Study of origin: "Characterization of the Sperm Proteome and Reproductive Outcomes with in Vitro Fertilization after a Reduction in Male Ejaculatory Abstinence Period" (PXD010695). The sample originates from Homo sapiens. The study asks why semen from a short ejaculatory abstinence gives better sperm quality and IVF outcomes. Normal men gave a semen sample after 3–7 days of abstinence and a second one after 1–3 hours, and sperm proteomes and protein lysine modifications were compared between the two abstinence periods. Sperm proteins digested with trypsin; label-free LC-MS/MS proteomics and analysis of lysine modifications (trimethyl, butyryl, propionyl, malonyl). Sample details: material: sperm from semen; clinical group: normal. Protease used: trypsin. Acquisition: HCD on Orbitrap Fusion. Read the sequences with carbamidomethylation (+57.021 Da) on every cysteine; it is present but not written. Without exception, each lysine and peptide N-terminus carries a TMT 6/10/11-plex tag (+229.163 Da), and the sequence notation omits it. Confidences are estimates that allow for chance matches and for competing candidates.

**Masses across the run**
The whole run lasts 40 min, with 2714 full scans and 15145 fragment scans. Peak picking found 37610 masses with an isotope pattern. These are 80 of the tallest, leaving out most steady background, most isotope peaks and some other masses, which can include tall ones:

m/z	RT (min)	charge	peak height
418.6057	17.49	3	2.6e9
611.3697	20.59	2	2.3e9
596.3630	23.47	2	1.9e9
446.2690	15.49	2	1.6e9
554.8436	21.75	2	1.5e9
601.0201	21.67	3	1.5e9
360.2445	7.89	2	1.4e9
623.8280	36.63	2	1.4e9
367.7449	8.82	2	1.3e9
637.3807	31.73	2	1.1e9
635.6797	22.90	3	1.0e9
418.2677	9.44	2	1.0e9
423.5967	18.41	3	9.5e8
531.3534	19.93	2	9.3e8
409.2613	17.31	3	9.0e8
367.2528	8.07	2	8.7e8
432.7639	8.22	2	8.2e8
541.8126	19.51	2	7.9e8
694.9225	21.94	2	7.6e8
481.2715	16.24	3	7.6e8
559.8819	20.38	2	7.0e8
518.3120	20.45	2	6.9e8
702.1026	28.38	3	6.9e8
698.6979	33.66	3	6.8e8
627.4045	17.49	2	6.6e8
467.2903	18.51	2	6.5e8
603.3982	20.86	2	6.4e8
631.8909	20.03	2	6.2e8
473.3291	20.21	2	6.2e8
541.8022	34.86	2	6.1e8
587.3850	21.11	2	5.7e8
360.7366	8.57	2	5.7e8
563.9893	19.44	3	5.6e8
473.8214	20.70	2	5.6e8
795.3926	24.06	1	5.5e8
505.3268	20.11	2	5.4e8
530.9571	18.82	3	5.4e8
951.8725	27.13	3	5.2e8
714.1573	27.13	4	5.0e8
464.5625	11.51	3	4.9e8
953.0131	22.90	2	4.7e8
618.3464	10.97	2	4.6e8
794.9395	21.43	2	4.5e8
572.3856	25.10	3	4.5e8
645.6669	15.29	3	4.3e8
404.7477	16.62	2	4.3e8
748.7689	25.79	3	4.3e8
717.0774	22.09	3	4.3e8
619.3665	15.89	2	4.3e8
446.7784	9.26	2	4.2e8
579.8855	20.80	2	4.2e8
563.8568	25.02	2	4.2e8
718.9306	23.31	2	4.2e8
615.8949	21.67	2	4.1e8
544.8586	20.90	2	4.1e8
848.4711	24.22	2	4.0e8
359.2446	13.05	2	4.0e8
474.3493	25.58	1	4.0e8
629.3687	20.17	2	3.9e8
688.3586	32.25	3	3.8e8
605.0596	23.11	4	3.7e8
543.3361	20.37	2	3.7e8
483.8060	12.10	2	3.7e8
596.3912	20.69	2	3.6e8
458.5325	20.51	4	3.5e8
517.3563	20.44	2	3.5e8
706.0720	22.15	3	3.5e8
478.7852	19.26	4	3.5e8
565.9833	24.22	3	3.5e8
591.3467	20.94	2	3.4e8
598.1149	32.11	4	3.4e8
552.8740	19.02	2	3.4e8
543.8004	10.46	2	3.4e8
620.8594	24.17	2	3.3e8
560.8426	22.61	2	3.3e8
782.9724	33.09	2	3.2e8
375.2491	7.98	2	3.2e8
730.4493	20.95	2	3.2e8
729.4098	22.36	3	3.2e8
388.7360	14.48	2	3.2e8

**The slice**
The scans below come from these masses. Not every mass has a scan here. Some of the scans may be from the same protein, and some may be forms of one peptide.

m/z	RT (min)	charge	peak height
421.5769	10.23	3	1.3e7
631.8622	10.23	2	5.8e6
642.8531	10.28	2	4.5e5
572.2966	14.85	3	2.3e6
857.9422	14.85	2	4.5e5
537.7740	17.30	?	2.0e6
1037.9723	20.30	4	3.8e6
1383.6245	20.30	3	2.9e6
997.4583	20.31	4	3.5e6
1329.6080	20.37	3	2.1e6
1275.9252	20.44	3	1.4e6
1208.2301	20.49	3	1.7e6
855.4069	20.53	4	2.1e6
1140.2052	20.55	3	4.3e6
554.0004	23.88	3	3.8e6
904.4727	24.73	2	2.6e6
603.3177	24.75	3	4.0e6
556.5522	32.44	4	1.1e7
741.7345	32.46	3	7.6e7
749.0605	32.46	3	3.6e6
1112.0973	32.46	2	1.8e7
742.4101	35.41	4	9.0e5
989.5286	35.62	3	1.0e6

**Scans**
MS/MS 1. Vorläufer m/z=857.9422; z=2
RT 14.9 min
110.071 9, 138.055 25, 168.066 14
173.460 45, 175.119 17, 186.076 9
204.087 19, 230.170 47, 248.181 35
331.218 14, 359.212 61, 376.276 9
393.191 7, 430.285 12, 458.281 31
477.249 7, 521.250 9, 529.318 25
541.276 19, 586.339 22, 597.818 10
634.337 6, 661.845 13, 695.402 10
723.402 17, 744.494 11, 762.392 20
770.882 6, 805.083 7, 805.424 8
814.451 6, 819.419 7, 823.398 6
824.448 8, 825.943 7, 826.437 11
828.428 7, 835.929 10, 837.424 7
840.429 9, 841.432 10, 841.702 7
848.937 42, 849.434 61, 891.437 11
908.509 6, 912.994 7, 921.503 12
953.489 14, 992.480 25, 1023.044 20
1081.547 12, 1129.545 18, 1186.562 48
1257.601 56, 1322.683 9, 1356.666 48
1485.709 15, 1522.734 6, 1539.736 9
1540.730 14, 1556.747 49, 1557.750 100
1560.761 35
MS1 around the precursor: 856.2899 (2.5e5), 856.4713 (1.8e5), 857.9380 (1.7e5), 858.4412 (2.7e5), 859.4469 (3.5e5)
Best candidate: EVAGHTEQLQMSR
Confidence in the match: 0.99
Other contenders: none in contention
Source protein: Keratin, type I cytoskeletal 19 (KRT19, P08727) (or a close relative)
Interpreted peaks:
110.071 9 (imm(H)), 138.055 25 (?), 168.066 14 (?)
173.460 45 (?), 175.119 17 (y1), 186.076 9 (?)
204.087 19 (?), 230.170 47 (whole tag), 248.181 35 (?)
331.218 14 (a1), 359.212 61 (b1), 376.276 9 (?)
393.191 7 (y3), 430.285 12 (a2), 458.281 31 (b2)
477.249 7 (b7 2+), 521.250 9 (y4), 529.318 25 (b3)
541.276 19 (b8 2+), 586.339 22 (b4), 597.818 10 (b9 2+)
634.337 6 (y5), 661.845 13 (b10 2+), 695.402 10 (a5)
723.402 17 (b5), 744.494 11 (?), 762.392 20 (y6)
770.882 6 (b12 2+), 805.083 7 (?), 805.424 8 (?)
814.451 6 (?), 819.419 7 (?), 823.398 6 (?)
824.448 8 (b6), 825.943 7 (?), 826.437 11 (?)
828.428 7 (?), 835.929 10 (?), 837.424 7 (?)
840.429 9 (?), 841.432 10 (?), 841.702 7 (?)
848.937 42 (precursor-H2O 2+), 849.434 61 (precursor-NH3 2+), 891.437 11 (y7)
908.509 6 (?), 912.994 7 (?), 921.503 12 (?)
953.489 14 (b7), 992.480 25 (y8), 1023.044 20 (?)
1081.547 12 (b8), 1129.545 18 (y9), 1186.562 48 (y10)
1257.601 56 (y11), 1322.683 9 (b10), 1356.666 48 (y12)
1485.709 15 (?), 1522.734 6 (?), 1539.736 9 (?)
1540.730 14 (?), 1556.747 49 (?), 1557.750 100 (?)
1560.761 35 (?)

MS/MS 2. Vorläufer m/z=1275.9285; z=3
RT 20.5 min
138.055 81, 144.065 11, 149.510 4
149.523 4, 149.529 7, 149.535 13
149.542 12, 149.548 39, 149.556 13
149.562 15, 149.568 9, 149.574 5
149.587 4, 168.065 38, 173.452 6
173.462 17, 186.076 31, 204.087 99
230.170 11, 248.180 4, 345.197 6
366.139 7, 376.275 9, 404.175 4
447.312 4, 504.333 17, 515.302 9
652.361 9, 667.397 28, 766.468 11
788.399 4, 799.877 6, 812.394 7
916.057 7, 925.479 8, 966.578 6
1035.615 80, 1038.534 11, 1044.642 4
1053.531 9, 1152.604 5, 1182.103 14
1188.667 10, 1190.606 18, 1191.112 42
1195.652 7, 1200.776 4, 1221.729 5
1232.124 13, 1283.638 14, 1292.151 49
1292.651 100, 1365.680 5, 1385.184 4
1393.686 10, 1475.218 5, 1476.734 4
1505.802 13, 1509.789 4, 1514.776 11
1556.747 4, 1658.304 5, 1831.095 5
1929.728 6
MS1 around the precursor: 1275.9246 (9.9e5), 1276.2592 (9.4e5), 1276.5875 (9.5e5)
Best candidate: DGIHCLQCNSSLVYGAK plus an N-glycan near 1445 Da; its composition is open, taking the precursor as the M+1 isotope peak
Confidence in the match: 0.90
Other contenders: none in contention
Source protein: Zona pellucida-binding protein 1 (ZPBP, Q9BS86)
Interpreted peaks:
138.055 81 (ox HexNAc fragment), 144.065 11 (ox HexNAc fragment), 149.510 4 (?)
149.523 4 (?), 149.529 7 (?), 149.535 13 (?)
149.542 12 (?), 149.548 39 (?), 149.556 13 (?)
149.562 15 (?), 149.568 9 (?), 149.574 5 (?)
149.587 4 (?), 168.065 38 (ox HexNAc-2H2O), 173.452 6 (?)
173.462 17 (?), 186.076 31 (ox HexNAc-H2O), 204.087 99 (ox HexNAc)
230.170 11 (whole tag), 248.180 4 (?), 345.197 6 (b1)
366.139 7 (ox HexHexNAc), 376.275 9 (y1), 404.175 4 (?)
447.312 4 (y2), 504.333 17 (y3), 515.302 9 (b3)
652.361 9 (b4), 667.397 28 (y4), 766.468 11 (y5)
788.399 4 (?), 799.877 6 (?), 812.394 7 (b5)
916.057 7 (?), 925.479 8 (b6), 966.578 6 (y7)
1035.615 80 (?), 1038.534 11 (?), 1044.642 4 (?)
1053.531 9 (b7), 1152.604 5 (?), 1182.103 14 (?)
1188.667 10 (?), 1190.606 18 (Y0 2+), 1191.112 42 (Y0 2+ 13C)
1195.652 7 (?), 1200.776 4 (?), 1221.729 5 (?)
1232.124 13 (?), 1283.638 14 (?), 1292.151 49 (Y1 2+)
1292.651 100 (Y1 2+ 13C), 1365.680 5 (?), 1385.184 4 (?)
1393.686 10 (Y2 2+), 1475.218 5 (?), 1476.734 4 (?)
1505.802 13 (?), 1509.789 4 (?), 1514.776 11 (?)
1556.747 4 (?), 1658.304 5 (?), 1831.095 5 (?)
1929.728 6 (?)

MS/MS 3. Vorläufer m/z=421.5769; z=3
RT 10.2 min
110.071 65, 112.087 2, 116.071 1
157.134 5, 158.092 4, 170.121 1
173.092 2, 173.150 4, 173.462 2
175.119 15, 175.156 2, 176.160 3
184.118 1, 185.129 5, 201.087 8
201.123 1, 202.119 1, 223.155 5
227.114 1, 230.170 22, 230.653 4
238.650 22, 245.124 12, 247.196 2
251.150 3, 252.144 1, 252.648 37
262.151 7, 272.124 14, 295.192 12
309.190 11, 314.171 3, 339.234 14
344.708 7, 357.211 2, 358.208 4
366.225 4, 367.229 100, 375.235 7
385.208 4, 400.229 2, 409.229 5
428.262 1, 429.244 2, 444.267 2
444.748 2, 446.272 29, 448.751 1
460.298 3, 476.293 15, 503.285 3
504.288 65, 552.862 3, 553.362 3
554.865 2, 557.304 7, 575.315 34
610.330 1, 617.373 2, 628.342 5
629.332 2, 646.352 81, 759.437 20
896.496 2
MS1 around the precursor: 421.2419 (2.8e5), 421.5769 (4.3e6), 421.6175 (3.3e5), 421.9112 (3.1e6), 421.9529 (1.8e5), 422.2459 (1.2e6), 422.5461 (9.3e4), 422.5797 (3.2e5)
Best candidate: HHLAEAISR
Confidence in the match: 0.99
Other contenders: none in contention
Source protein: Outer dynein arm-docking complex subunit 2 (ODAD2, Q5T2S8)
Interpreted peaks:
110.071 65 (imm(H)), 112.087 2 (imm(R-NH3)), 116.071 1 (?)
157.134 5 (int. LA-CO), 158.092 4 (y1-NH3), 170.121 1 (?)
173.092 2 (int. AE-CO), 173.150 4 (?), 173.462 2 (?)
175.119 15 (y1), 175.156 2 (?), 176.160 3 (?)
184.118 1 (b1 2+), 185.129 5 (int. LA), 201.087 8 (int. AE)
201.123 1 (int. IS), 202.119 1 (?), 223.155 5 (int. HL-CO)
227.114 1 (?), 230.170 22 (whole tag), 230.653 4 (?)
238.650 22 (?), 245.124 12 (y2-NH3), 247.196 2 (?)
251.150 3 (int. HL), 252.144 1 (?), 252.648 37 (b2 2+)
262.151 7 (y2), 272.124 14 (int. AEA), 295.192 12 (?)
309.190 11 (b3 2+), 314.171 3 (int. LAE), 339.234 14 (a1)
344.708 7 (b4 2+), 357.211 2 (?), 358.208 4 (y3-NH3)
366.225 4 (?), 367.229 100 (b1), 375.235 7 (y3)
385.208 4 (int. LAEA), 400.229 2 (b5-H2O 2+), 409.229 5 (b5 2+)
428.262 1 (y4-H2O), 429.244 2 (y4-NH3), 444.267 2 (?)
444.748 2 (b6 2+), 446.272 29 (y4), 448.751 1 (y8 2+)
460.298 3 (?), 476.293 15 (a2), 503.285 3 (?)
504.288 65 (b2), 552.862 3 (?), 553.362 3 (?)
554.865 2 (?), 557.304 7 (y5-H2O), 575.315 34 (y5)
610.330 1 (?), 617.373 2 (b3), 628.342 5 (y6-H2O)
629.332 2 (?), 646.352 81 (y6), 759.437 20 (y7)
896.496 2 (y8)

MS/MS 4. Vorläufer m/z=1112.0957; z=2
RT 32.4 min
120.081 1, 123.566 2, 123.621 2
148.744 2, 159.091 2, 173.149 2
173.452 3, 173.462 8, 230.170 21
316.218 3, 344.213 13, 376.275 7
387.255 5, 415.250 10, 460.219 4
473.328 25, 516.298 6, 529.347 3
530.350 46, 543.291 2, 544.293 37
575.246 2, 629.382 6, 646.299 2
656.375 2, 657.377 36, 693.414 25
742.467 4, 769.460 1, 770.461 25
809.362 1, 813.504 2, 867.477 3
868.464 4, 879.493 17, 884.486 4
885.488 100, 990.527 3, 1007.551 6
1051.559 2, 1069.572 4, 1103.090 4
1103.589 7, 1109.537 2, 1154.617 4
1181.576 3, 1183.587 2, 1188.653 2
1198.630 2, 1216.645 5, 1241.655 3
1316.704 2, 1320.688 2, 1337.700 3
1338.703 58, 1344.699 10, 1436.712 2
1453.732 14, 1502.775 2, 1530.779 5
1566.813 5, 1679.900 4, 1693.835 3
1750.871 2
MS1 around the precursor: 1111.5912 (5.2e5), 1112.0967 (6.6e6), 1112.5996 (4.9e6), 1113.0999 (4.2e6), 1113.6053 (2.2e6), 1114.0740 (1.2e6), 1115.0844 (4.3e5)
Best candidate: NAELIDPSFQWYGPK
Confidence in the match: 0.99
Other contenders: none in contention
Source protein: Zona pellucida-binding protein 1 (ZPBP, Q9BS86)
Interpreted peaks:
120.081 1 (imm(F)), 123.566 2 (?), 123.621 2 (?)
148.744 2 (?), 159.091 2 (imm(W)), 173.149 2 (?)
173.452 3 (?), 173.462 8 (?), 230.170 21 (whole tag)
316.218 3 (a1), 344.213 13 (b1), 376.275 7 (y1)
387.255 5 (a2), 415.250 10 (b2), 460.219 4 (int. PSFQ)
473.328 25 (y2), 516.298 6 (a3), 529.347 3 (?)
530.350 46 (y3), 543.291 2 (?), 544.293 37 (b3)
575.246 2 (?), 629.382 6 (a4), 646.299 2 (int. PSFQW)
656.375 2 (?), 657.377 36 (b4), 693.414 25 (y4)
742.467 4 (a5), 769.460 1 (?), 770.461 25 (b5)
809.362 1 (int. PSFQWY), 813.504 2 (?), 867.477 3 (b6-H2O)
868.464 4 (b6-NH3), 879.493 17 (y5), 884.486 4 (?)
885.488 100 (b6), 990.527 3 (y6-NH3), 1007.551 6 (y6)
1051.559 2 (b8-H2O), 1069.572 4 (b8), 1103.090 4 (precursor-H2O 2+)
1103.589 7 (precursor-NH3 2+), 1109.537 2 (?), 1154.617 4 (y7)
1181.576 3 (?), 1183.587 2 (?), 1188.653 2 (a9)
1198.630 2 (b9-H2O), 1216.645 5 (b9), 1241.655 3 (y8)
1316.704 2 (a10), 1320.688 2 (y9-H2O), 1337.700 3 (?)
1338.703 58 (y9), 1344.699 10 (b10), 1436.712 2 (y10-NH3)
1453.732 14 (y10), 1502.775 2 (a11), 1530.779 5 (b11)
1566.813 5 (y11), 1679.900 4 (y12), 1693.835 3 (b12)
1750.871 2 (b13)

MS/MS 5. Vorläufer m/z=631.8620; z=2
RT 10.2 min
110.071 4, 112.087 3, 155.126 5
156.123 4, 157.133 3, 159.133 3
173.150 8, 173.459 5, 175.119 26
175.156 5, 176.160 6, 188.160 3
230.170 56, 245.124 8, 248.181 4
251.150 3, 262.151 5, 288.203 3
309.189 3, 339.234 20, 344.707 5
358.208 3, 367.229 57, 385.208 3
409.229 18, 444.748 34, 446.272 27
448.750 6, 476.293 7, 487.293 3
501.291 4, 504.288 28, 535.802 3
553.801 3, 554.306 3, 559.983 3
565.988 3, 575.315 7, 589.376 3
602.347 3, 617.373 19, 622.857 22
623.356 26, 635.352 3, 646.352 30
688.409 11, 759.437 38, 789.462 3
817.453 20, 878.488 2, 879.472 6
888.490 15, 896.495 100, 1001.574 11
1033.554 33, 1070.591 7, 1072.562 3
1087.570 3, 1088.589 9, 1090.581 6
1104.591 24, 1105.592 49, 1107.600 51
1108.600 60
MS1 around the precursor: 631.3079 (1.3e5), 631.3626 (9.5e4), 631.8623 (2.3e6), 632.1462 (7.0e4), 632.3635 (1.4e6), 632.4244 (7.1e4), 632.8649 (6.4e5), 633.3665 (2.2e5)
The same neutral mass as scan 3, in a different charge state and at about the same time. Recurring here: that scan's y1, y2, y4, y5, y6, y7, y8 and y8 2+.
Best candidate: HHLAEAISR
Confidence in the match: 0.99
Other contenders: none in contention
Source protein: Outer dynein arm-docking complex subunit 2 (ODAD2, Q5T2S8)
Interpreted peaks:
110.071 4 (imm(H)), 112.087 3 (imm(R-NH3)), 155.126 5 (?)
156.123 4 (?), 157.133 3 (?), 159.133 3 (?)
173.150 8 (?), 173.459 5 (?), 175.119 26 (y1)
175.156 5 (?), 176.160 6 (?), 188.160 3 (?)
230.170 56 (whole tag), 245.124 8 (y2-NH3), 248.181 4 (?)
251.150 3 (int. HL), 262.151 5 (y2), 288.203 3 (?)
309.189 3 (?), 339.234 20 (a1), 344.707 5 (b4 2+)
358.208 3 (y3-NH3), 367.229 57 (b1), 385.208 3 (int. LAEA)
409.229 18 (b5 2+), 444.748 34 (b6 2+), 446.272 27 (y4)
448.750 6 (y8 2+), 476.293 7 (a2), 487.293 3 (?)
501.291 4 (b7 2+), 504.288 28 (b2), 535.802 3 (b8-H2O 2+)
553.801 3 (?), 554.306 3 (?), 559.983 3 (?)
565.988 3 (?), 575.315 7 (y5), 589.376 3 (a3)
602.347 3 (?), 617.373 19 (b3), 622.857 22 (precursor-H2O 2+)
623.356 26 (precursor-H2O 2+ 13C), 635.352 3 (?), 646.352 30 (y6)
688.409 11 (b4), 759.437 38 (y7), 789.462 3 (a5)
817.453 20 (b5), 878.488 2 (y8-H2O), 879.472 6 (y8-NH3)
888.490 15 (b6), 896.495 100 (y8), 1001.574 11 (b7)
1033.554 33 (?), 1070.591 7 (b8-H2O), 1072.562 3 (?)
1087.570 3 (?), 1088.589 9 (?), 1090.581 6 (?)
1104.591 24 (?), 1105.592 49 (?), 1107.600 51 (?)
1108.600 60 (?)

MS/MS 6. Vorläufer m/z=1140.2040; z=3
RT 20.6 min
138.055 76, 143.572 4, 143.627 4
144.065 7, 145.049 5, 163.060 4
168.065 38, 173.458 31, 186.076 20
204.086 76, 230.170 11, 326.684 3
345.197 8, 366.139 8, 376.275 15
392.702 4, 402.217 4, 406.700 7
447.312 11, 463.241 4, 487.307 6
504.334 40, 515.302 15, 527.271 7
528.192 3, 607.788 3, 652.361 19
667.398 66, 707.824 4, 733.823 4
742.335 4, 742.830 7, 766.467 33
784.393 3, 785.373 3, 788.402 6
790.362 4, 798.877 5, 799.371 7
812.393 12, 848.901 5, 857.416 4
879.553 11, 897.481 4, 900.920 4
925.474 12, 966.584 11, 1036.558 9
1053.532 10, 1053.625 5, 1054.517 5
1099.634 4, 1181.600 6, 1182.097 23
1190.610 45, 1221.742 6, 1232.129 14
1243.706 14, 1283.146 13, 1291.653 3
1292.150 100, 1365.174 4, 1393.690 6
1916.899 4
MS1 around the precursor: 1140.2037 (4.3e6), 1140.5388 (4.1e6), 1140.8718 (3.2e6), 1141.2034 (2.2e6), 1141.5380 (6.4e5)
Best candidate: DGIHCLQCN[Glycan:HexNAc2Hex3Fuc1]SSLVYGAK
Confidence in the match: 0.90
Other contenders: none in contention
Source protein: Zona pellucida-binding protein 1 (ZPBP, Q9BS86)
Interpreted peaks:
138.055 76 (ox HexNAc fragment), 143.572 4 (?), 143.627 4 (?)
144.065 7 (ox HexNAc fragment), 145.049 5 (?), 163.060 4 (?)
168.065 38 (ox HexNAc-2H2O), 173.458 31 (?), 186.076 20 (ox HexNAc-H2O)
204.086 76 (ox HexNAc), 230.170 11 (whole tag), 326.684 3 (b4 2+)
345.197 8 (b1), 366.139 8 (ox HexHexNAc), 376.275 15 (y1)
392.702 4 (?), 402.217 4 (b2), 406.700 7 (b5 2+)
447.312 11 (y2), 463.241 4 (b6 2+), 487.307 6 (a3)
504.334 40 (y3), 515.302 15 (b3), 527.271 7 (b7 2+)
528.192 3 (ox Hex2HexNAc), 607.788 3 (?), 652.361 19 (b4)
667.398 66 (y4), 707.824 4 (b10 2+), 733.823 4 (?)
742.335 4 (b11-H2O 2+), 742.830 7 (b11-NH3 2+), 766.467 33 (y5)
784.393 3 (a5), 785.373 3 (?), 788.402 6 (?)
790.362 4 (?), 798.877 5 (b12-H2O 2+), 799.371 7 (b12-NH3 2+)
812.393 12 (b5), 848.901 5 (b13-NH3 2+), 857.416 4 (b13 2+)
879.553 11 (y6), 897.481 4 (a6), 900.920 4 (?)
925.474 12 (b6), 966.584 11 (y7), 1036.558 9 (?)
1053.532 10 (b7), 1053.625 5 (?), 1054.517 5 (?)
1099.634 4 (?), 1181.600 6 (?), 1182.097 23 (?)
1190.610 45 (Y0 2+), 1221.742 6 (?), 1232.129 14 (?)
1243.706 14 (?), 1283.146 13 (?), 1291.653 3 (?)
1292.150 100 (Y1 2+), 1365.174 4 (Y1+Fuc 2+), 1393.690 6 (Y2 2+)
1916.899 4 (b15-NH3)

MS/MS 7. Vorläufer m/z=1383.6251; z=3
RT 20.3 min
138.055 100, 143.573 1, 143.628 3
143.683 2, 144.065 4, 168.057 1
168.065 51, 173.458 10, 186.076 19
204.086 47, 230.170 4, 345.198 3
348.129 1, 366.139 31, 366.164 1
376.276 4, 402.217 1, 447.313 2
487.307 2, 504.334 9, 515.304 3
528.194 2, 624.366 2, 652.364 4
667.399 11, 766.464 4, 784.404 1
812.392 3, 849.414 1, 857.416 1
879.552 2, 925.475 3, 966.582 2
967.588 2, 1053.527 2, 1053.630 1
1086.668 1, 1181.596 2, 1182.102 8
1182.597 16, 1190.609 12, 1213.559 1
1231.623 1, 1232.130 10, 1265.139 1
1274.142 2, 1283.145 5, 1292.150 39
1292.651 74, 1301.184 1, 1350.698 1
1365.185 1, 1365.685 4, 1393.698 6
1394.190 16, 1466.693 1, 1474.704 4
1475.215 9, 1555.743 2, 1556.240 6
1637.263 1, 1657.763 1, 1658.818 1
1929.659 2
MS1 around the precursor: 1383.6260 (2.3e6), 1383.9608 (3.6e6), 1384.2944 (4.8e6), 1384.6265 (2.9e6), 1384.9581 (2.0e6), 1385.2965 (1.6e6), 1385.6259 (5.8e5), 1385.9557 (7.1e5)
Best candidate: DGIHCLQCN[Glycan:HexNAc4Hex5Fuc1]SSLVYGAK
Confidence in the match: 0.90
Other contenders: none in contention
Source protein: Zona pellucida-binding protein 1 (ZPBP, Q9BS86)
Interpreted peaks:
138.055 100 (ox HexNAc fragment), 143.573 1 (?), 143.628 3 (?)
143.683 2 (?), 144.065 4 (ox HexNAc fragment), 168.057 1 (?)
168.065 51 (ox HexNAc-2H2O), 173.458 10 (?), 186.076 19 (ox HexNAc-H2O)
204.086 47 (ox HexNAc), 230.170 4 (whole tag), 345.198 3 (b1)
348.129 1 (?), 366.139 31 (ox HexHexNAc), 366.164 1 (?)
376.276 4 (y1), 402.217 1 (b2), 447.313 2 (y2)
487.307 2 (a3), 504.334 9 (y3), 515.304 3 (b3)
528.194 2 (ox Hex2HexNAc), 624.366 2 (a4), 652.364 4 (b4)
667.399 11 (y4), 766.464 4 (y5), 784.404 1 (?)
812.392 3 (b5), 849.414 1 (?), 857.416 1 (b13 2+)
879.552 2 (y6), 925.475 3 (b6), 966.582 2 (y7)
967.588 2 (y7 13C), 1053.527 2 (b7), 1053.630 1 (?)
1086.668 1 (?), 1181.596 2 (?), 1182.102 8 (?)
1182.597 16 (?), 1190.609 12 (Y0 2+), 1213.559 1 (b8)
1231.623 1 (?), 1232.130 10 (?), 1265.139 1 (?)
1274.142 2 (?), 1283.145 5 (?), 1292.150 39 (Y1 2+)
1292.651 74 (Y1 2+ 13C), 1301.184 1 (?), 1350.698 1 (?)
1365.185 1 (Y1+Fuc 2+), 1365.685 4 (Y1+Fuc 2+ 13C), 1393.698 6 (Y2 2+)
1394.190 16 (Y2 2+ 13C), 1466.693 1 (?), 1474.704 4 (Y3 2+)
1475.215 9 (Y3 2+ 13C), 1555.743 2 (Y4 2+), 1556.240 6 (Y4 2+ 13C)
1637.263 1 (?), 1657.763 1 (?), 1658.818 1 (?)
1929.659 2 (?)

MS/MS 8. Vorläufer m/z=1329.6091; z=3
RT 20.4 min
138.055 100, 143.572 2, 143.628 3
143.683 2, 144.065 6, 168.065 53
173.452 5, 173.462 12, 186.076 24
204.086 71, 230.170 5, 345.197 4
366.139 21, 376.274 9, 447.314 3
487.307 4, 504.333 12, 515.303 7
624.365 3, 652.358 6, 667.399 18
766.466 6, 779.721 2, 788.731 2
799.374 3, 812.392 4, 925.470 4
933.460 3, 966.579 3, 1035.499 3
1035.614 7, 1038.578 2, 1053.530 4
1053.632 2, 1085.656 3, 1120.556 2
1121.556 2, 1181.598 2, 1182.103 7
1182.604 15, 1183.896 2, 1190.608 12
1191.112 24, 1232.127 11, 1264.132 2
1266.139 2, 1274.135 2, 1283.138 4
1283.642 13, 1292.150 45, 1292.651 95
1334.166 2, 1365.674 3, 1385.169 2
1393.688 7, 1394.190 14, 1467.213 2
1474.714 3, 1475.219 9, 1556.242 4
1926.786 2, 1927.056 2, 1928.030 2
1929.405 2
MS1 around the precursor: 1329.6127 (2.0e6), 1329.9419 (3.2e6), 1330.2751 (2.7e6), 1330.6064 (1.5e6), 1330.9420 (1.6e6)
Best candidate: DGIHCLQCNSSLVYGAK, glycosylated (about 1607 Da of glycan, composition uncertain)
Confidence in the match: 0.90
Other contenders: none in contention
Source protein: Zona pellucida-binding protein 1 (ZPBP, Q9BS86)
Interpreted peaks:
138.055 100 (ox HexNAc fragment), 143.572 2 (?), 143.628 3 (?)
143.683 2 (?), 144.065 6 (ox HexNAc fragment), 168.065 53 (ox HexNAc-2H2O)
173.452 5 (?), 173.462 12 (?), 186.076 24 (ox HexNAc-H2O)
204.086 71 (ox HexNAc), 230.170 5 (whole tag), 345.197 4 (b1)
366.139 21 (ox HexHexNAc), 376.274 9 (y1), 447.314 3 (y2)
487.307 4 (a3), 504.333 12 (y3), 515.303 7 (b3)
624.365 3 (a4), 652.358 6 (b4), 667.399 18 (y4)
766.466 6 (y5), 779.721 2 (?), 788.731 2 (?)
799.374 3 (b12-NH3 2+), 812.392 4 (b5), 925.470 4 (b6)
933.460 3 (y14 2+), 966.579 3 (y7), 1035.499 3 (?)
1035.614 7 (y8-H2O), 1038.578 2 (?), 1053.530 4 (b7)
1053.632 2 (?), 1085.656 3 (?), 1120.556 2 (?)
1121.556 2 (?), 1181.598 2 (?), 1182.103 7 (?)
1182.604 15 (?), 1183.896 2 (?), 1190.608 12 (Y0 2+)
1191.112 24 (Y0 2+ 13C), 1232.127 11 (?), 1264.132 2 (?)
1266.139 2 (?), 1274.135 2 (?), 1283.138 4 (?)
1283.642 13 (?), 1292.150 45 (Y1 2+), 1292.651 95 (Y1 2+ 13C)
1334.166 2 (?), 1365.674 3 (?), 1385.169 2 (?)
1393.688 7 (Y2 2+), 1394.190 14 (Y2 2+ 13C), 1467.213 2 (?)
1474.714 3 (Y3 2+), 1475.219 9 (Y3 2+ 13C), 1556.242 4 (?)
1926.786 2 (?), 1927.056 2 (?), 1928.030 2 (?)
1929.405 2 (?)

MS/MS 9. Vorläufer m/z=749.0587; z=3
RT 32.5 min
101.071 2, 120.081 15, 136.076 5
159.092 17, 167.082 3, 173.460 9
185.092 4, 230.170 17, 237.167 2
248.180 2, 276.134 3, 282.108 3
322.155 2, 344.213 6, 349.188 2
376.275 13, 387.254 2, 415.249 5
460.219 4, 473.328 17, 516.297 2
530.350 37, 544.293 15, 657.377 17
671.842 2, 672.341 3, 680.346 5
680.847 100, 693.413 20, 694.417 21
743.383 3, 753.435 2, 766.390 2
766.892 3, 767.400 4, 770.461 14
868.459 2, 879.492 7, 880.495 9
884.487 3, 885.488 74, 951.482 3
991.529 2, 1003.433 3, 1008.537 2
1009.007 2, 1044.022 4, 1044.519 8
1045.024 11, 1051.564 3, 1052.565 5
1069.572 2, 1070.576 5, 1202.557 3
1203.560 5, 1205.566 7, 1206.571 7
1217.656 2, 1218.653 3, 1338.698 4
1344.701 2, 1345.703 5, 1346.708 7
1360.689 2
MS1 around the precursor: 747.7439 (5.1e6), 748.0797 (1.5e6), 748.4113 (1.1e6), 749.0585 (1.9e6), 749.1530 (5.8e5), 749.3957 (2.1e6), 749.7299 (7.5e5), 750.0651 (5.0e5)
Best candidate: unassigned

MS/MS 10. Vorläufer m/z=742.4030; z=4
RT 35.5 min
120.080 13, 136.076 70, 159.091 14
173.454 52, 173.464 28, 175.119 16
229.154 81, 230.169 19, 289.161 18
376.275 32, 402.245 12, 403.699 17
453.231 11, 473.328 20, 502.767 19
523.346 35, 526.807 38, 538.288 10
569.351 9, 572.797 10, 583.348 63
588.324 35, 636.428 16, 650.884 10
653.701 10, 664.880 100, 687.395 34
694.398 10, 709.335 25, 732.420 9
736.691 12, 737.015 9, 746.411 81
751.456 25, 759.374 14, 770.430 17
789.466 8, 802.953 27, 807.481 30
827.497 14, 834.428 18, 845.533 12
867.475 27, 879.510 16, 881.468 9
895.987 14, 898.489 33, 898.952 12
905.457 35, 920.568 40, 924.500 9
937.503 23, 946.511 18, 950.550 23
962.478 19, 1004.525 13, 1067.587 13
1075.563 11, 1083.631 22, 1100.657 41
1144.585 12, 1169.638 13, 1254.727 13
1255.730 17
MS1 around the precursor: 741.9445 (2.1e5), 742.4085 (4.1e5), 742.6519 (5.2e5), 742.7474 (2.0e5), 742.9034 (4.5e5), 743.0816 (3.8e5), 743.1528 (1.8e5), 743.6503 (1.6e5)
Best candidate: RAEQLPQIYYIEGTLQM[Oxidation]VWINR
Confidence in the match: 0.99
Other contenders: none in contention
Source protein: Zona pellucida-binding protein 1 (ZPBP, Q9BS86)
Interpreted peaks:
120.080 13 (?), 136.076 70 (imm(Y)), 159.091 14 (imm(W))
173.454 52 (?), 173.464 28 (?), 175.119 16 (y1)
229.154 81 (b2 2+), 230.169 19 (whole tag), 289.161 18 (y2)
376.275 32 (?), 402.245 12 (y3), 403.699 17 (?)
453.231 11 (?), 473.328 20 (?), 502.767 19 (?)
523.346 35 (?), 526.807 38 (b7 2+), 538.288 10 (y8 2+)
569.351 9 (?), 572.797 10 (?), 583.348 63 (b8 2+)
588.324 35 (y4), 636.428 16 (?), 650.884 10 (?)
653.701 10 (?), 664.880 100 (b9 2+), 687.395 34 (y5)
694.398 10 (?), 709.335 25 (?), 732.420 9 (?)
736.691 12 (?), 737.015 9 (?), 746.411 81 (b10 2+)
751.456 25 (?), 759.374 14 (?), 770.430 17 (y6-CH4SO)
789.466 8 (?), 802.953 27 (b11 2+), 807.481 30 (?)
827.497 14 (b5), 834.428 18 (y6), 845.533 12 (?)
867.475 27 (b12 2+), 879.510 16 (?), 881.468 9 (?)
895.987 14 (b13 2+), 898.489 33 (y7-CH4SO), 898.952 12 (?)
905.457 35 (?), 920.568 40 (?), 924.500 9 (?)
937.503 23 (b14-H2O 2+), 946.511 18 (b14 2+), 950.550 23 (?)
962.478 19 (y7), 1004.525 13 (?), 1067.587 13 (?)
1075.563 11 (y8), 1083.631 22 (?), 1100.657 41 (?)
1144.585 12 (?), 1169.638 13 (y10-CH4SO), 1254.727 13 (?)
1255.730 17 (?)

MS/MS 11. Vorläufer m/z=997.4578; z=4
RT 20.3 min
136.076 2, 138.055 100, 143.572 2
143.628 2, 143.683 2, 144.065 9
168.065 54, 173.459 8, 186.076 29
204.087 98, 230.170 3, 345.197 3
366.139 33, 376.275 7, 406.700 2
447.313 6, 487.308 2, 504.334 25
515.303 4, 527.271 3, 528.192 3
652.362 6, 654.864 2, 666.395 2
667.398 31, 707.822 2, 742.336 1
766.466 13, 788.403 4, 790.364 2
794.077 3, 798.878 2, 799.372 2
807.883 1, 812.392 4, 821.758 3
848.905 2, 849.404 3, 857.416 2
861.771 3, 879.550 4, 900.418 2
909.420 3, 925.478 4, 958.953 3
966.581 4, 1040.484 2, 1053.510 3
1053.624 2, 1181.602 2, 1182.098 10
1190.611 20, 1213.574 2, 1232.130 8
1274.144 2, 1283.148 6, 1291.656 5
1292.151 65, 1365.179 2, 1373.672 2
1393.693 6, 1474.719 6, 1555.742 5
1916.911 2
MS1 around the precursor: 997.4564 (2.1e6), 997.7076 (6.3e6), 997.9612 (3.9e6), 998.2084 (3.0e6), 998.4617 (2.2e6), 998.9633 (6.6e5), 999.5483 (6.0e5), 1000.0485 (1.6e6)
Best candidate: DGIHCLQCN[Glycan:HexNAc4Hex4Fuc1]SSLVYGAK
Confidence in the match: 0.90
Other contenders: none in contention
Source protein: Zona pellucida-binding protein 1 (ZPBP, Q9BS86)
Interpreted peaks:
136.076 2 (imm(Y)), 138.055 100 (ox HexNAc fragment), 143.572 2 (?)
143.628 2 (?), 143.683 2 (?), 144.065 9 (ox HexNAc fragment)
168.065 54 (ox HexNAc-2H2O), 173.459 8 (?), 186.076 29 (ox HexNAc-H2O)
204.087 98 (ox HexNAc), 230.170 3 (whole tag), 345.197 3 (b1)
366.139 33 (ox HexHexNAc), 376.275 7 (y1), 406.700 2 (b5 2+)
447.313 6 (y2), 487.308 2 (a3), 504.334 25 (y3)
515.303 4 (b3), 527.271 3 (b7 2+), 528.192 3 (ox Hex2HexNAc)
652.362 6 (b4), 654.864 2 (?), 666.395 2 (?)
667.398 31 (y4), 707.822 2 (b10 2+), 742.336 1 (b11-H2O 2+)
766.466 13 (y5), 788.403 4 (?), 790.364 2 (?)
794.077 3 (Y0 3+), 798.878 2 (b12-H2O 2+), 799.372 2 (b12-NH3 2+)
807.883 1 (b12 2+), 812.392 4 (b5), 821.758 3 (?)
848.905 2 (b13-NH3 2+), 849.404 3 (b13-NH3 2+ 13C), 857.416 2 (b13 2+)
861.771 3 (Y1 3+), 879.550 4 (y6), 900.418 2 (?)
909.420 3 (?), 925.478 4 (b6), 958.953 3 (b15-NH3 2+)
966.581 4 (y7), 1040.484 2 (?), 1053.510 3 (?)
1053.624 2 (y8), 1181.602 2 (?), 1182.098 10 (?)
1190.611 20 (Y0 2+), 1213.574 2 (b8), 1232.130 8 (?)
1274.144 2 (?), 1283.148 6 (?), 1291.656 5 (?)
1292.151 65 (Y1 2+), 1365.179 2 (Y1+Fuc 2+), 1373.672 2 (?)
1393.693 6 (Y2 2+), 1474.719 6 (Y3 2+), 1555.742 5 (Y4 2+)
1916.911 2 (?)

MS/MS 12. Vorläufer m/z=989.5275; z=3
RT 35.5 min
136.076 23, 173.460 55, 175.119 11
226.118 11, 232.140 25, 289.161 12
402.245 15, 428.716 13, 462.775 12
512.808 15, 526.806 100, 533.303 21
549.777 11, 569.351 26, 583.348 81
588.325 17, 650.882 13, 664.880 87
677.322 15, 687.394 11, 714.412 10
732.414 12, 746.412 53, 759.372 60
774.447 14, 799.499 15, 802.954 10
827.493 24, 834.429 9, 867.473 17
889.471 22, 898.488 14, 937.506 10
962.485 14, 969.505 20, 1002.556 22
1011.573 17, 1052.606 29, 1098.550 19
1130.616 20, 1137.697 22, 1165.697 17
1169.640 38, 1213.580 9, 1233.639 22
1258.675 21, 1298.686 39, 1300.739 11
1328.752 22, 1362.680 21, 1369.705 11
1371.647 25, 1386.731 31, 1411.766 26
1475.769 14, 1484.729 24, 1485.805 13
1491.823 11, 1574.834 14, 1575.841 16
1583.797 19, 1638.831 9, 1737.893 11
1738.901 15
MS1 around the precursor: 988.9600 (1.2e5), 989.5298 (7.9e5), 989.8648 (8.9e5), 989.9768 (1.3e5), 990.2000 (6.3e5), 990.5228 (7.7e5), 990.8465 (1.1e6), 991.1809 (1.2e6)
Same neutral mass as scan 10, at another charge and at about the same time. The peaks in common include scan 10's b12 2+, y1, y2, y3, y4, y5, y6 and y7.
Best candidate: RAEQLPQIYYIEGTLQM[Oxidation]VWINR
Confidence in the match: 0.99
Other contenders: none in contention
Source protein: Zona pellucida-binding protein 1 (ZPBP, Q9BS86)
Interpreted peaks:
136.076 23 (imm(Y)), 173.460 55 (?), 175.119 11 (y1)
226.118 11 (int. PQ), 232.140 25 (?), 289.161 12 (y2)
402.245 15 (y3), 428.716 13 (?), 462.775 12 (b6 2+)
512.808 15 (?), 526.806 100 (b7 2+), 533.303 21 (?)
549.777 11 (?), 569.351 26 (?), 583.348 81 (b8 2+)
588.325 17 (y4), 650.882 13 (?), 664.880 87 (b9 2+)
677.322 15 (?), 687.394 11 (y5), 714.412 10 (b4)
732.414 12 (?), 746.412 53 (b10 2+), 759.372 60 (?)
774.447 14 (?), 799.499 15 (a5), 802.954 10 (b11 2+)
827.493 24 (b5), 834.429 9 (y6), 867.473 17 (b12 2+)
889.471 22 (?), 898.488 14 (y7-CH4SO), 937.506 10 (b14-H2O 2+)
962.485 14 (y7), 969.505 20 (?), 1002.556 22 (?)
1011.573 17 (y8-CH4SO), 1052.606 29 (b7), 1098.550 19 (?)
1130.616 20 (?), 1137.697 22 (a8), 1165.697 17 (b8)
1169.640 38 (y10-CH4SO), 1213.580 9 (?), 1233.639 22 (y10)
1258.675 21 (?), 1298.686 39 (y11-CH4SO), 1300.739 11 (?)
1328.752 22 (b9), 1362.680 21 (y11), 1369.705 11 (?)
1371.647 25 (?), 1386.731 31 (?), 1411.766 26 (y12-CH4SO)
1475.769 14 (y12), 1484.729 24 (?), 1485.805 13 (?)
1491.823 11 (b10), 1574.834 14 (y13-CH4SO), 1575.841 16 (y13-CH4SO 13C)
1583.797 19 (?), 1638.831 9 (y13), 1737.893 11 (y14-CH4SO)
1738.901 15 (y14-CH4SO 13C)

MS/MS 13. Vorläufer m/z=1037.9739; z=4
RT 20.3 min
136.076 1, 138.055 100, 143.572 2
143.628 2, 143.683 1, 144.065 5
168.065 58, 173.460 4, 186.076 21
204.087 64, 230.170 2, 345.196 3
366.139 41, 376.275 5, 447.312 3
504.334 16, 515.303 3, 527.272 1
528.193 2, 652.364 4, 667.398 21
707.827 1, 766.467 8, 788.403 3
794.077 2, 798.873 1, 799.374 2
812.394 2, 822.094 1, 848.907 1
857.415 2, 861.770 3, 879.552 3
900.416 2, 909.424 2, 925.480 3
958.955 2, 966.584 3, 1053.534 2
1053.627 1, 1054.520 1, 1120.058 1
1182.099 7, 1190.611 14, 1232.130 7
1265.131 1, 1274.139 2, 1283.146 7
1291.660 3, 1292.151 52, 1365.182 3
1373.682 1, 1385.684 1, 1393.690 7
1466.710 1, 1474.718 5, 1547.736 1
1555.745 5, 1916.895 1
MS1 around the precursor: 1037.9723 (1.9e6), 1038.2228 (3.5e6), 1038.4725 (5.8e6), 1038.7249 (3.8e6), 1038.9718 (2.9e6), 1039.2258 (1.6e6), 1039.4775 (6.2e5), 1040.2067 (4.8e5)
Best candidate: DGIHCLQCN[Glycan:HexNAc4Hex5Fuc1]SSLVYGAK
Confidence in the match: 0.90
Other contenders: none in contention
Source protein: Zona pellucida-binding protein 1 (ZPBP, Q9BS86)
Interpreted peaks:
136.076 1 (imm(Y)), 138.055 100 (ox HexNAc fragment), 143.572 2 (?)
143.628 2 (?), 143.683 1 (?), 144.065 5 (ox HexNAc fragment)
168.065 58 (ox HexNAc-2H2O), 173.460 4 (?), 186.076 21 (ox HexNAc-H2O)
204.087 64 (ox HexNAc), 230.170 2 (whole tag), 345.196 3 (b1)
366.139 41 (ox HexHexNAc), 376.275 5 (y1), 447.312 3 (y2)
504.334 16 (y3), 515.303 3 (b3), 527.272 1 (b7 2+)
528.193 2 (ox Hex2HexNAc), 652.364 4 (b4), 667.398 21 (y4)
707.827 1 (b10 2+), 766.467 8 (y5), 788.403 3 (?)
794.077 2 (Y0 3+), 798.873 1 (b12-H2O 2+), 799.374 2 (b12-NH3 2+)
812.394 2 (b5), 822.094 1 (?), 848.907 1 (b13-NH3 2+)
857.415 2 (b13 2+), 861.770 3 (Y1 3+), 879.552 3 (y6)
900.416 2 (?), 909.424 2 (?), 925.480 3 (b6)
958.955 2 (b15-NH3 2+), 966.584 3 (y7), 1053.534 2 (b7)
1053.627 1 (y8), 1054.520 1 (?), 1120.058 1 (?)
1182.099 7 (?), 1190.611 14 (Y0 2+), 1232.130 7 (?)
1265.131 1 (?), 1274.139 2 (?), 1283.146 7 (?)
1291.660 3 (?), 1292.151 52 (Y1 2+), 1365.182 3 (Y1+Fuc 2+)
1373.682 1 (?), 1385.684 1 (?), 1393.690 7 (Y2 2+)
1466.710 1 (Y2+Fuc 2+), 1474.718 5 (Y3 2+), 1547.736 1 (?)
1555.745 5 (Y4 2+), 1916.895 1 (b15-NH3)

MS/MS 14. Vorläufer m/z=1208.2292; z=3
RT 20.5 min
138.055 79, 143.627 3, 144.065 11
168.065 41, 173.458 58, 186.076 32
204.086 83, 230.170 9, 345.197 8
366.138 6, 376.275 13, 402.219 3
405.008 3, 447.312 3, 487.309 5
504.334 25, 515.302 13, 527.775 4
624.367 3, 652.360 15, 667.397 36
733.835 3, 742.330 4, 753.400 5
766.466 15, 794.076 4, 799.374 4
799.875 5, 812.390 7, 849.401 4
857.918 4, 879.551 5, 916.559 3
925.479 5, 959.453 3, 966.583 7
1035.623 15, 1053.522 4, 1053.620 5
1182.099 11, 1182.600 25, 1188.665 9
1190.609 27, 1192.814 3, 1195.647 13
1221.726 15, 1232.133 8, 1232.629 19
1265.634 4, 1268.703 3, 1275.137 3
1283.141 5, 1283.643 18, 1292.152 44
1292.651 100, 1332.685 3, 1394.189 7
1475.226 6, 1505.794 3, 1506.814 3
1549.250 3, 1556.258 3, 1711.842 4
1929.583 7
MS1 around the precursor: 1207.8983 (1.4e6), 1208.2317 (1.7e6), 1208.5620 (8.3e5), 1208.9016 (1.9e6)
Best candidate: DGIHCLQCNSSLVYGAK carrying about 1241 Da of N-glycan of unsettled composition, taking the precursor as the M+1 isotope peak
Confidence in the match: 0.90
Other contenders: none in contention
Source protein: Zona pellucida-binding protein 1 (ZPBP, Q9BS86)
Interpreted peaks:
138.055 79 (ox HexNAc fragment), 143.627 3 (?), 144.065 11 (ox HexNAc fragment)
168.065 41 (ox HexNAc-2H2O), 173.458 58 (?), 186.076 32 (ox HexNAc-H2O)
204.086 83 (ox HexNAc), 230.170 9 (whole tag), 345.197 8 (b1)
366.138 6 (ox HexHexNAc), 376.275 13 (y1), 402.219 3 (b2)
405.008 3 (?), 447.312 3 (y2), 487.309 5 (a3)
504.334 25 (y3), 515.302 13 (b3), 527.775 4 (?)
624.367 3 (a4), 652.360 15 (b4), 667.397 36 (y4)
733.835 3 (?), 742.330 4 (b11-H2O 2+), 753.400 5 (?)
766.466 15 (y5), 794.076 4 (Y0 3+), 799.374 4 (b12-NH3 2+)
799.875 5 (b12-NH3 2+ 13C), 812.390 7 (b5), 849.401 4 (?)
857.918 4 (?), 879.551 5 (y6), 916.559 3 (?)
925.479 5 (b6), 959.453 3 (?), 966.583 7 (y7)
1035.623 15 (?), 1053.522 4 (b7), 1053.620 5 (y8)
1182.099 11 (?), 1182.600 25 (?), 1188.665 9 (?)
1190.609 27 (Y0 2+), 1192.814 3 (?), 1195.647 13 (?)
1221.726 15 (?), 1232.133 8 (?), 1232.629 19 (?)
1265.634 4 (?), 1268.703 3 (?), 1275.137 3 (?)
1283.141 5 (?), 1283.643 18 (?), 1292.152 44 (Y1 2+)
1292.651 100 (Y1 2+ 13C), 1332.685 3 (?), 1394.189 7 (?)
1475.226 6 (?), 1505.794 3 (?), 1506.814 3 (?)
1549.250 3 (?), 1556.258 3 (?), 1711.842 4 (y13-NH3)
1929.583 7 (?)

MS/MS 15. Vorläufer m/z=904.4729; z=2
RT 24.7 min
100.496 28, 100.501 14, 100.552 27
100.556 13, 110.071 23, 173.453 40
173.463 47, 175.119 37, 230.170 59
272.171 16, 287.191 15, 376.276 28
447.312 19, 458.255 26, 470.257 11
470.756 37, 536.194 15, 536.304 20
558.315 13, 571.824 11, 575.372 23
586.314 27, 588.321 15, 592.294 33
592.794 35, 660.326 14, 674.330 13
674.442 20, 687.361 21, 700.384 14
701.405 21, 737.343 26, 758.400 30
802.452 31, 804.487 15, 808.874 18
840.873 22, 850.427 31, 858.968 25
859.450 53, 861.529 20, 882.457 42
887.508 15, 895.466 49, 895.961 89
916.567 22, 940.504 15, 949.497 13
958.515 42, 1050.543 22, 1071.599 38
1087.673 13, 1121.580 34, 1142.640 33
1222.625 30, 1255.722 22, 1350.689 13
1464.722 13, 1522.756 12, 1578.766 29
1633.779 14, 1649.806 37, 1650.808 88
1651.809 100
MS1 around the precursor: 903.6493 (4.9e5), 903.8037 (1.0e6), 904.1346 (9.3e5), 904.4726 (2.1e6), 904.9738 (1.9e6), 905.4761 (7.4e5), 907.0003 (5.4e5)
Best candidate: GGNQTATVIALCSMR
Confidence in the match: 0.99
Other contenders: none in contention
Source protein: Outer dynein arm-docking complex subunit 2 (ODAD2, Q5T2S8)
Interpreted peaks:
100.496 28 (?), 100.501 14 (?), 100.552 27 (?)
100.556 13 (?), 110.071 23 (?), 173.453 40 (?)
173.463 47 (?), 175.119 37 (y1), 230.170 59 (whole tag)
272.171 16 (?), 287.191 15 (b1), 376.276 28 (?)
447.312 19 (?), 458.255 26 (b3), 470.257 11 (?)
470.756 37 (?), 536.194 15 (y4-NH3), 536.304 20 (?)
558.315 13 (a4), 571.824 11 (?), 575.372 23 (?)
586.314 27 (b4), 588.321 15 (?), 592.294 33 (?)
592.794 35 (?), 660.326 14 (?), 674.330 13 (?)
674.442 20 (?), 687.361 21 (b5), 700.384 14 (?)
701.405 21 (?), 737.343 26 (y6), 758.400 30 (b6)
802.452 31 (?), 804.487 15 (?), 808.874 18 (?)
840.873 22 (?), 850.427 31 (y7), 858.968 25 (?)
859.450 53 (b7), 861.529 20 (?), 882.457 42 (?)
887.508 15 (?), 895.466 49 (precursor-H2O 2+), 895.961 89 (precursor-NH3 2+)
916.567 22 (?), 940.504 15 (b8-H2O), 949.497 13 (y8)
958.515 42 (b8), 1050.543 22 (y9), 1071.599 38 (b9)
1087.673 13 (?), 1121.580 34 (y10), 1142.640 33 (b10)
1222.625 30 (y11), 1255.722 22 (b11), 1350.689 13 (y12)
1464.722 13 (y13), 1522.756 12 (?), 1578.766 29 (?)
1633.779 14 (?), 1649.806 37 (?), 1650.808 88 (?)
1651.809 100 (?)

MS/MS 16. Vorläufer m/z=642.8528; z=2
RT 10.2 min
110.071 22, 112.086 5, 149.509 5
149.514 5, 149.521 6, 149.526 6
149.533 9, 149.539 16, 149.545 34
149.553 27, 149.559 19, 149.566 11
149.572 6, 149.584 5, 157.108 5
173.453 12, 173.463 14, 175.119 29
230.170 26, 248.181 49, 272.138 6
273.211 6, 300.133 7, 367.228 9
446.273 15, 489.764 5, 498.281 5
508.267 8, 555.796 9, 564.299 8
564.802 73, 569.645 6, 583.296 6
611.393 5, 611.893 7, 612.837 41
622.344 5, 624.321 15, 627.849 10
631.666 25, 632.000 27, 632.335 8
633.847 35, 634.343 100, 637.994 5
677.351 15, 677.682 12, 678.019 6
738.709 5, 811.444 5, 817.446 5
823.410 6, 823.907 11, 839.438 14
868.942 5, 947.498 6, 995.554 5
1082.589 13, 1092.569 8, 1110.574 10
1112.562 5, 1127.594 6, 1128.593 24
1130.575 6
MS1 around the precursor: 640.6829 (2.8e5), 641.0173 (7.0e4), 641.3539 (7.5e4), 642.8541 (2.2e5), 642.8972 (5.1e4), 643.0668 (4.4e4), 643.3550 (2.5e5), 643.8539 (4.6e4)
Best candidate: no confident match

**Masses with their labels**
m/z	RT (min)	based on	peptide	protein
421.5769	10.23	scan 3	HHLAEAISR	ODAD2
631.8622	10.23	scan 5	HHLAEAISR	ODAD2
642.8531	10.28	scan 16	unknown	-
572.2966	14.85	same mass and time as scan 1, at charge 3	EVAGHTEQLQMSR	KRT19 (or a close relative)
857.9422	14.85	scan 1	EVAGHTEQLQMSR	KRT19 (or a close relative)
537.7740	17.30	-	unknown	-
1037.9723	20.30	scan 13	DGIHCLQCN[Glycan:HexNAc4Hex5Fuc1]SSLVYGAK	ZPBP
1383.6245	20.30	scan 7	DGIHCLQCN[Glycan:HexNAc4Hex5Fuc1]SSLVYGAK	ZPBP
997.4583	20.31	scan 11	DGIHCLQCN[Glycan:HexNAc4Hex4Fuc1]SSLVYGAK	ZPBP
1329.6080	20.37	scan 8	DGIHCLQCNSSLVYGAK plus an N-glycan near 1607 Da; its composition is open	ZPBP
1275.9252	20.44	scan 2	DGIHCLQCNSSLVYGAK plus an N-glycan near 1445 Da; its composition is open, taking the precursor as the M+1 isotope peak	ZPBP
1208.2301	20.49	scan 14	DGIHCLQCNSSLVYGAK carrying about 1241 Da of N-glycan of unsettled composition, taking the precursor as the M+1 isotope peak	ZPBP
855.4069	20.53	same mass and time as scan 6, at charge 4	DGIHCLQCN[Glycan:HexNAc2Hex3Fuc1]SSLVYGAK	ZPBP
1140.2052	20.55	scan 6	DGIHCLQCN[Glycan:HexNAc2Hex3Fuc1]SSLVYGAK	ZPBP
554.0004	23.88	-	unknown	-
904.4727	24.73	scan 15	GGNQTATVIALCSMR	ODAD2
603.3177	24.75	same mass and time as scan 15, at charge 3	GGNQTATVIALCSMR	ODAD2
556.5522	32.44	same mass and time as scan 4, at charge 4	NAELIDPSFQWYGPK	ZPBP
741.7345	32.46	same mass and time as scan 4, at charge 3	NAELIDPSFQWYGPK	ZPBP
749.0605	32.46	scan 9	unknown	-
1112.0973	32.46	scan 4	NAELIDPSFQWYGPK	ZPBP
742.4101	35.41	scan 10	RAEQLPQIYYIEGTLQM[Oxidation]VWINR	ZPBP
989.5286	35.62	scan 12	RAEQLPQIYYIEGTLQM[Oxidation]VWINR	ZPBP

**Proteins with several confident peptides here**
- Scans 2, 4, 6, 7, 8, 10, 11, 12, 13 and 14: 3 peptides of Zona pellucida-binding protein 1 (ZPBP, Q9BS86). These scans cover residues 92-106, 280-301 and 332-348 of its 351 residues.
- Scans 3, 5 and 15: 2 peptides of Outer dynein arm-docking complex subunit 2 (ODAD2, Q5T2S8). These scans cover residues 463-477 and 940-948 of its 1044 residues.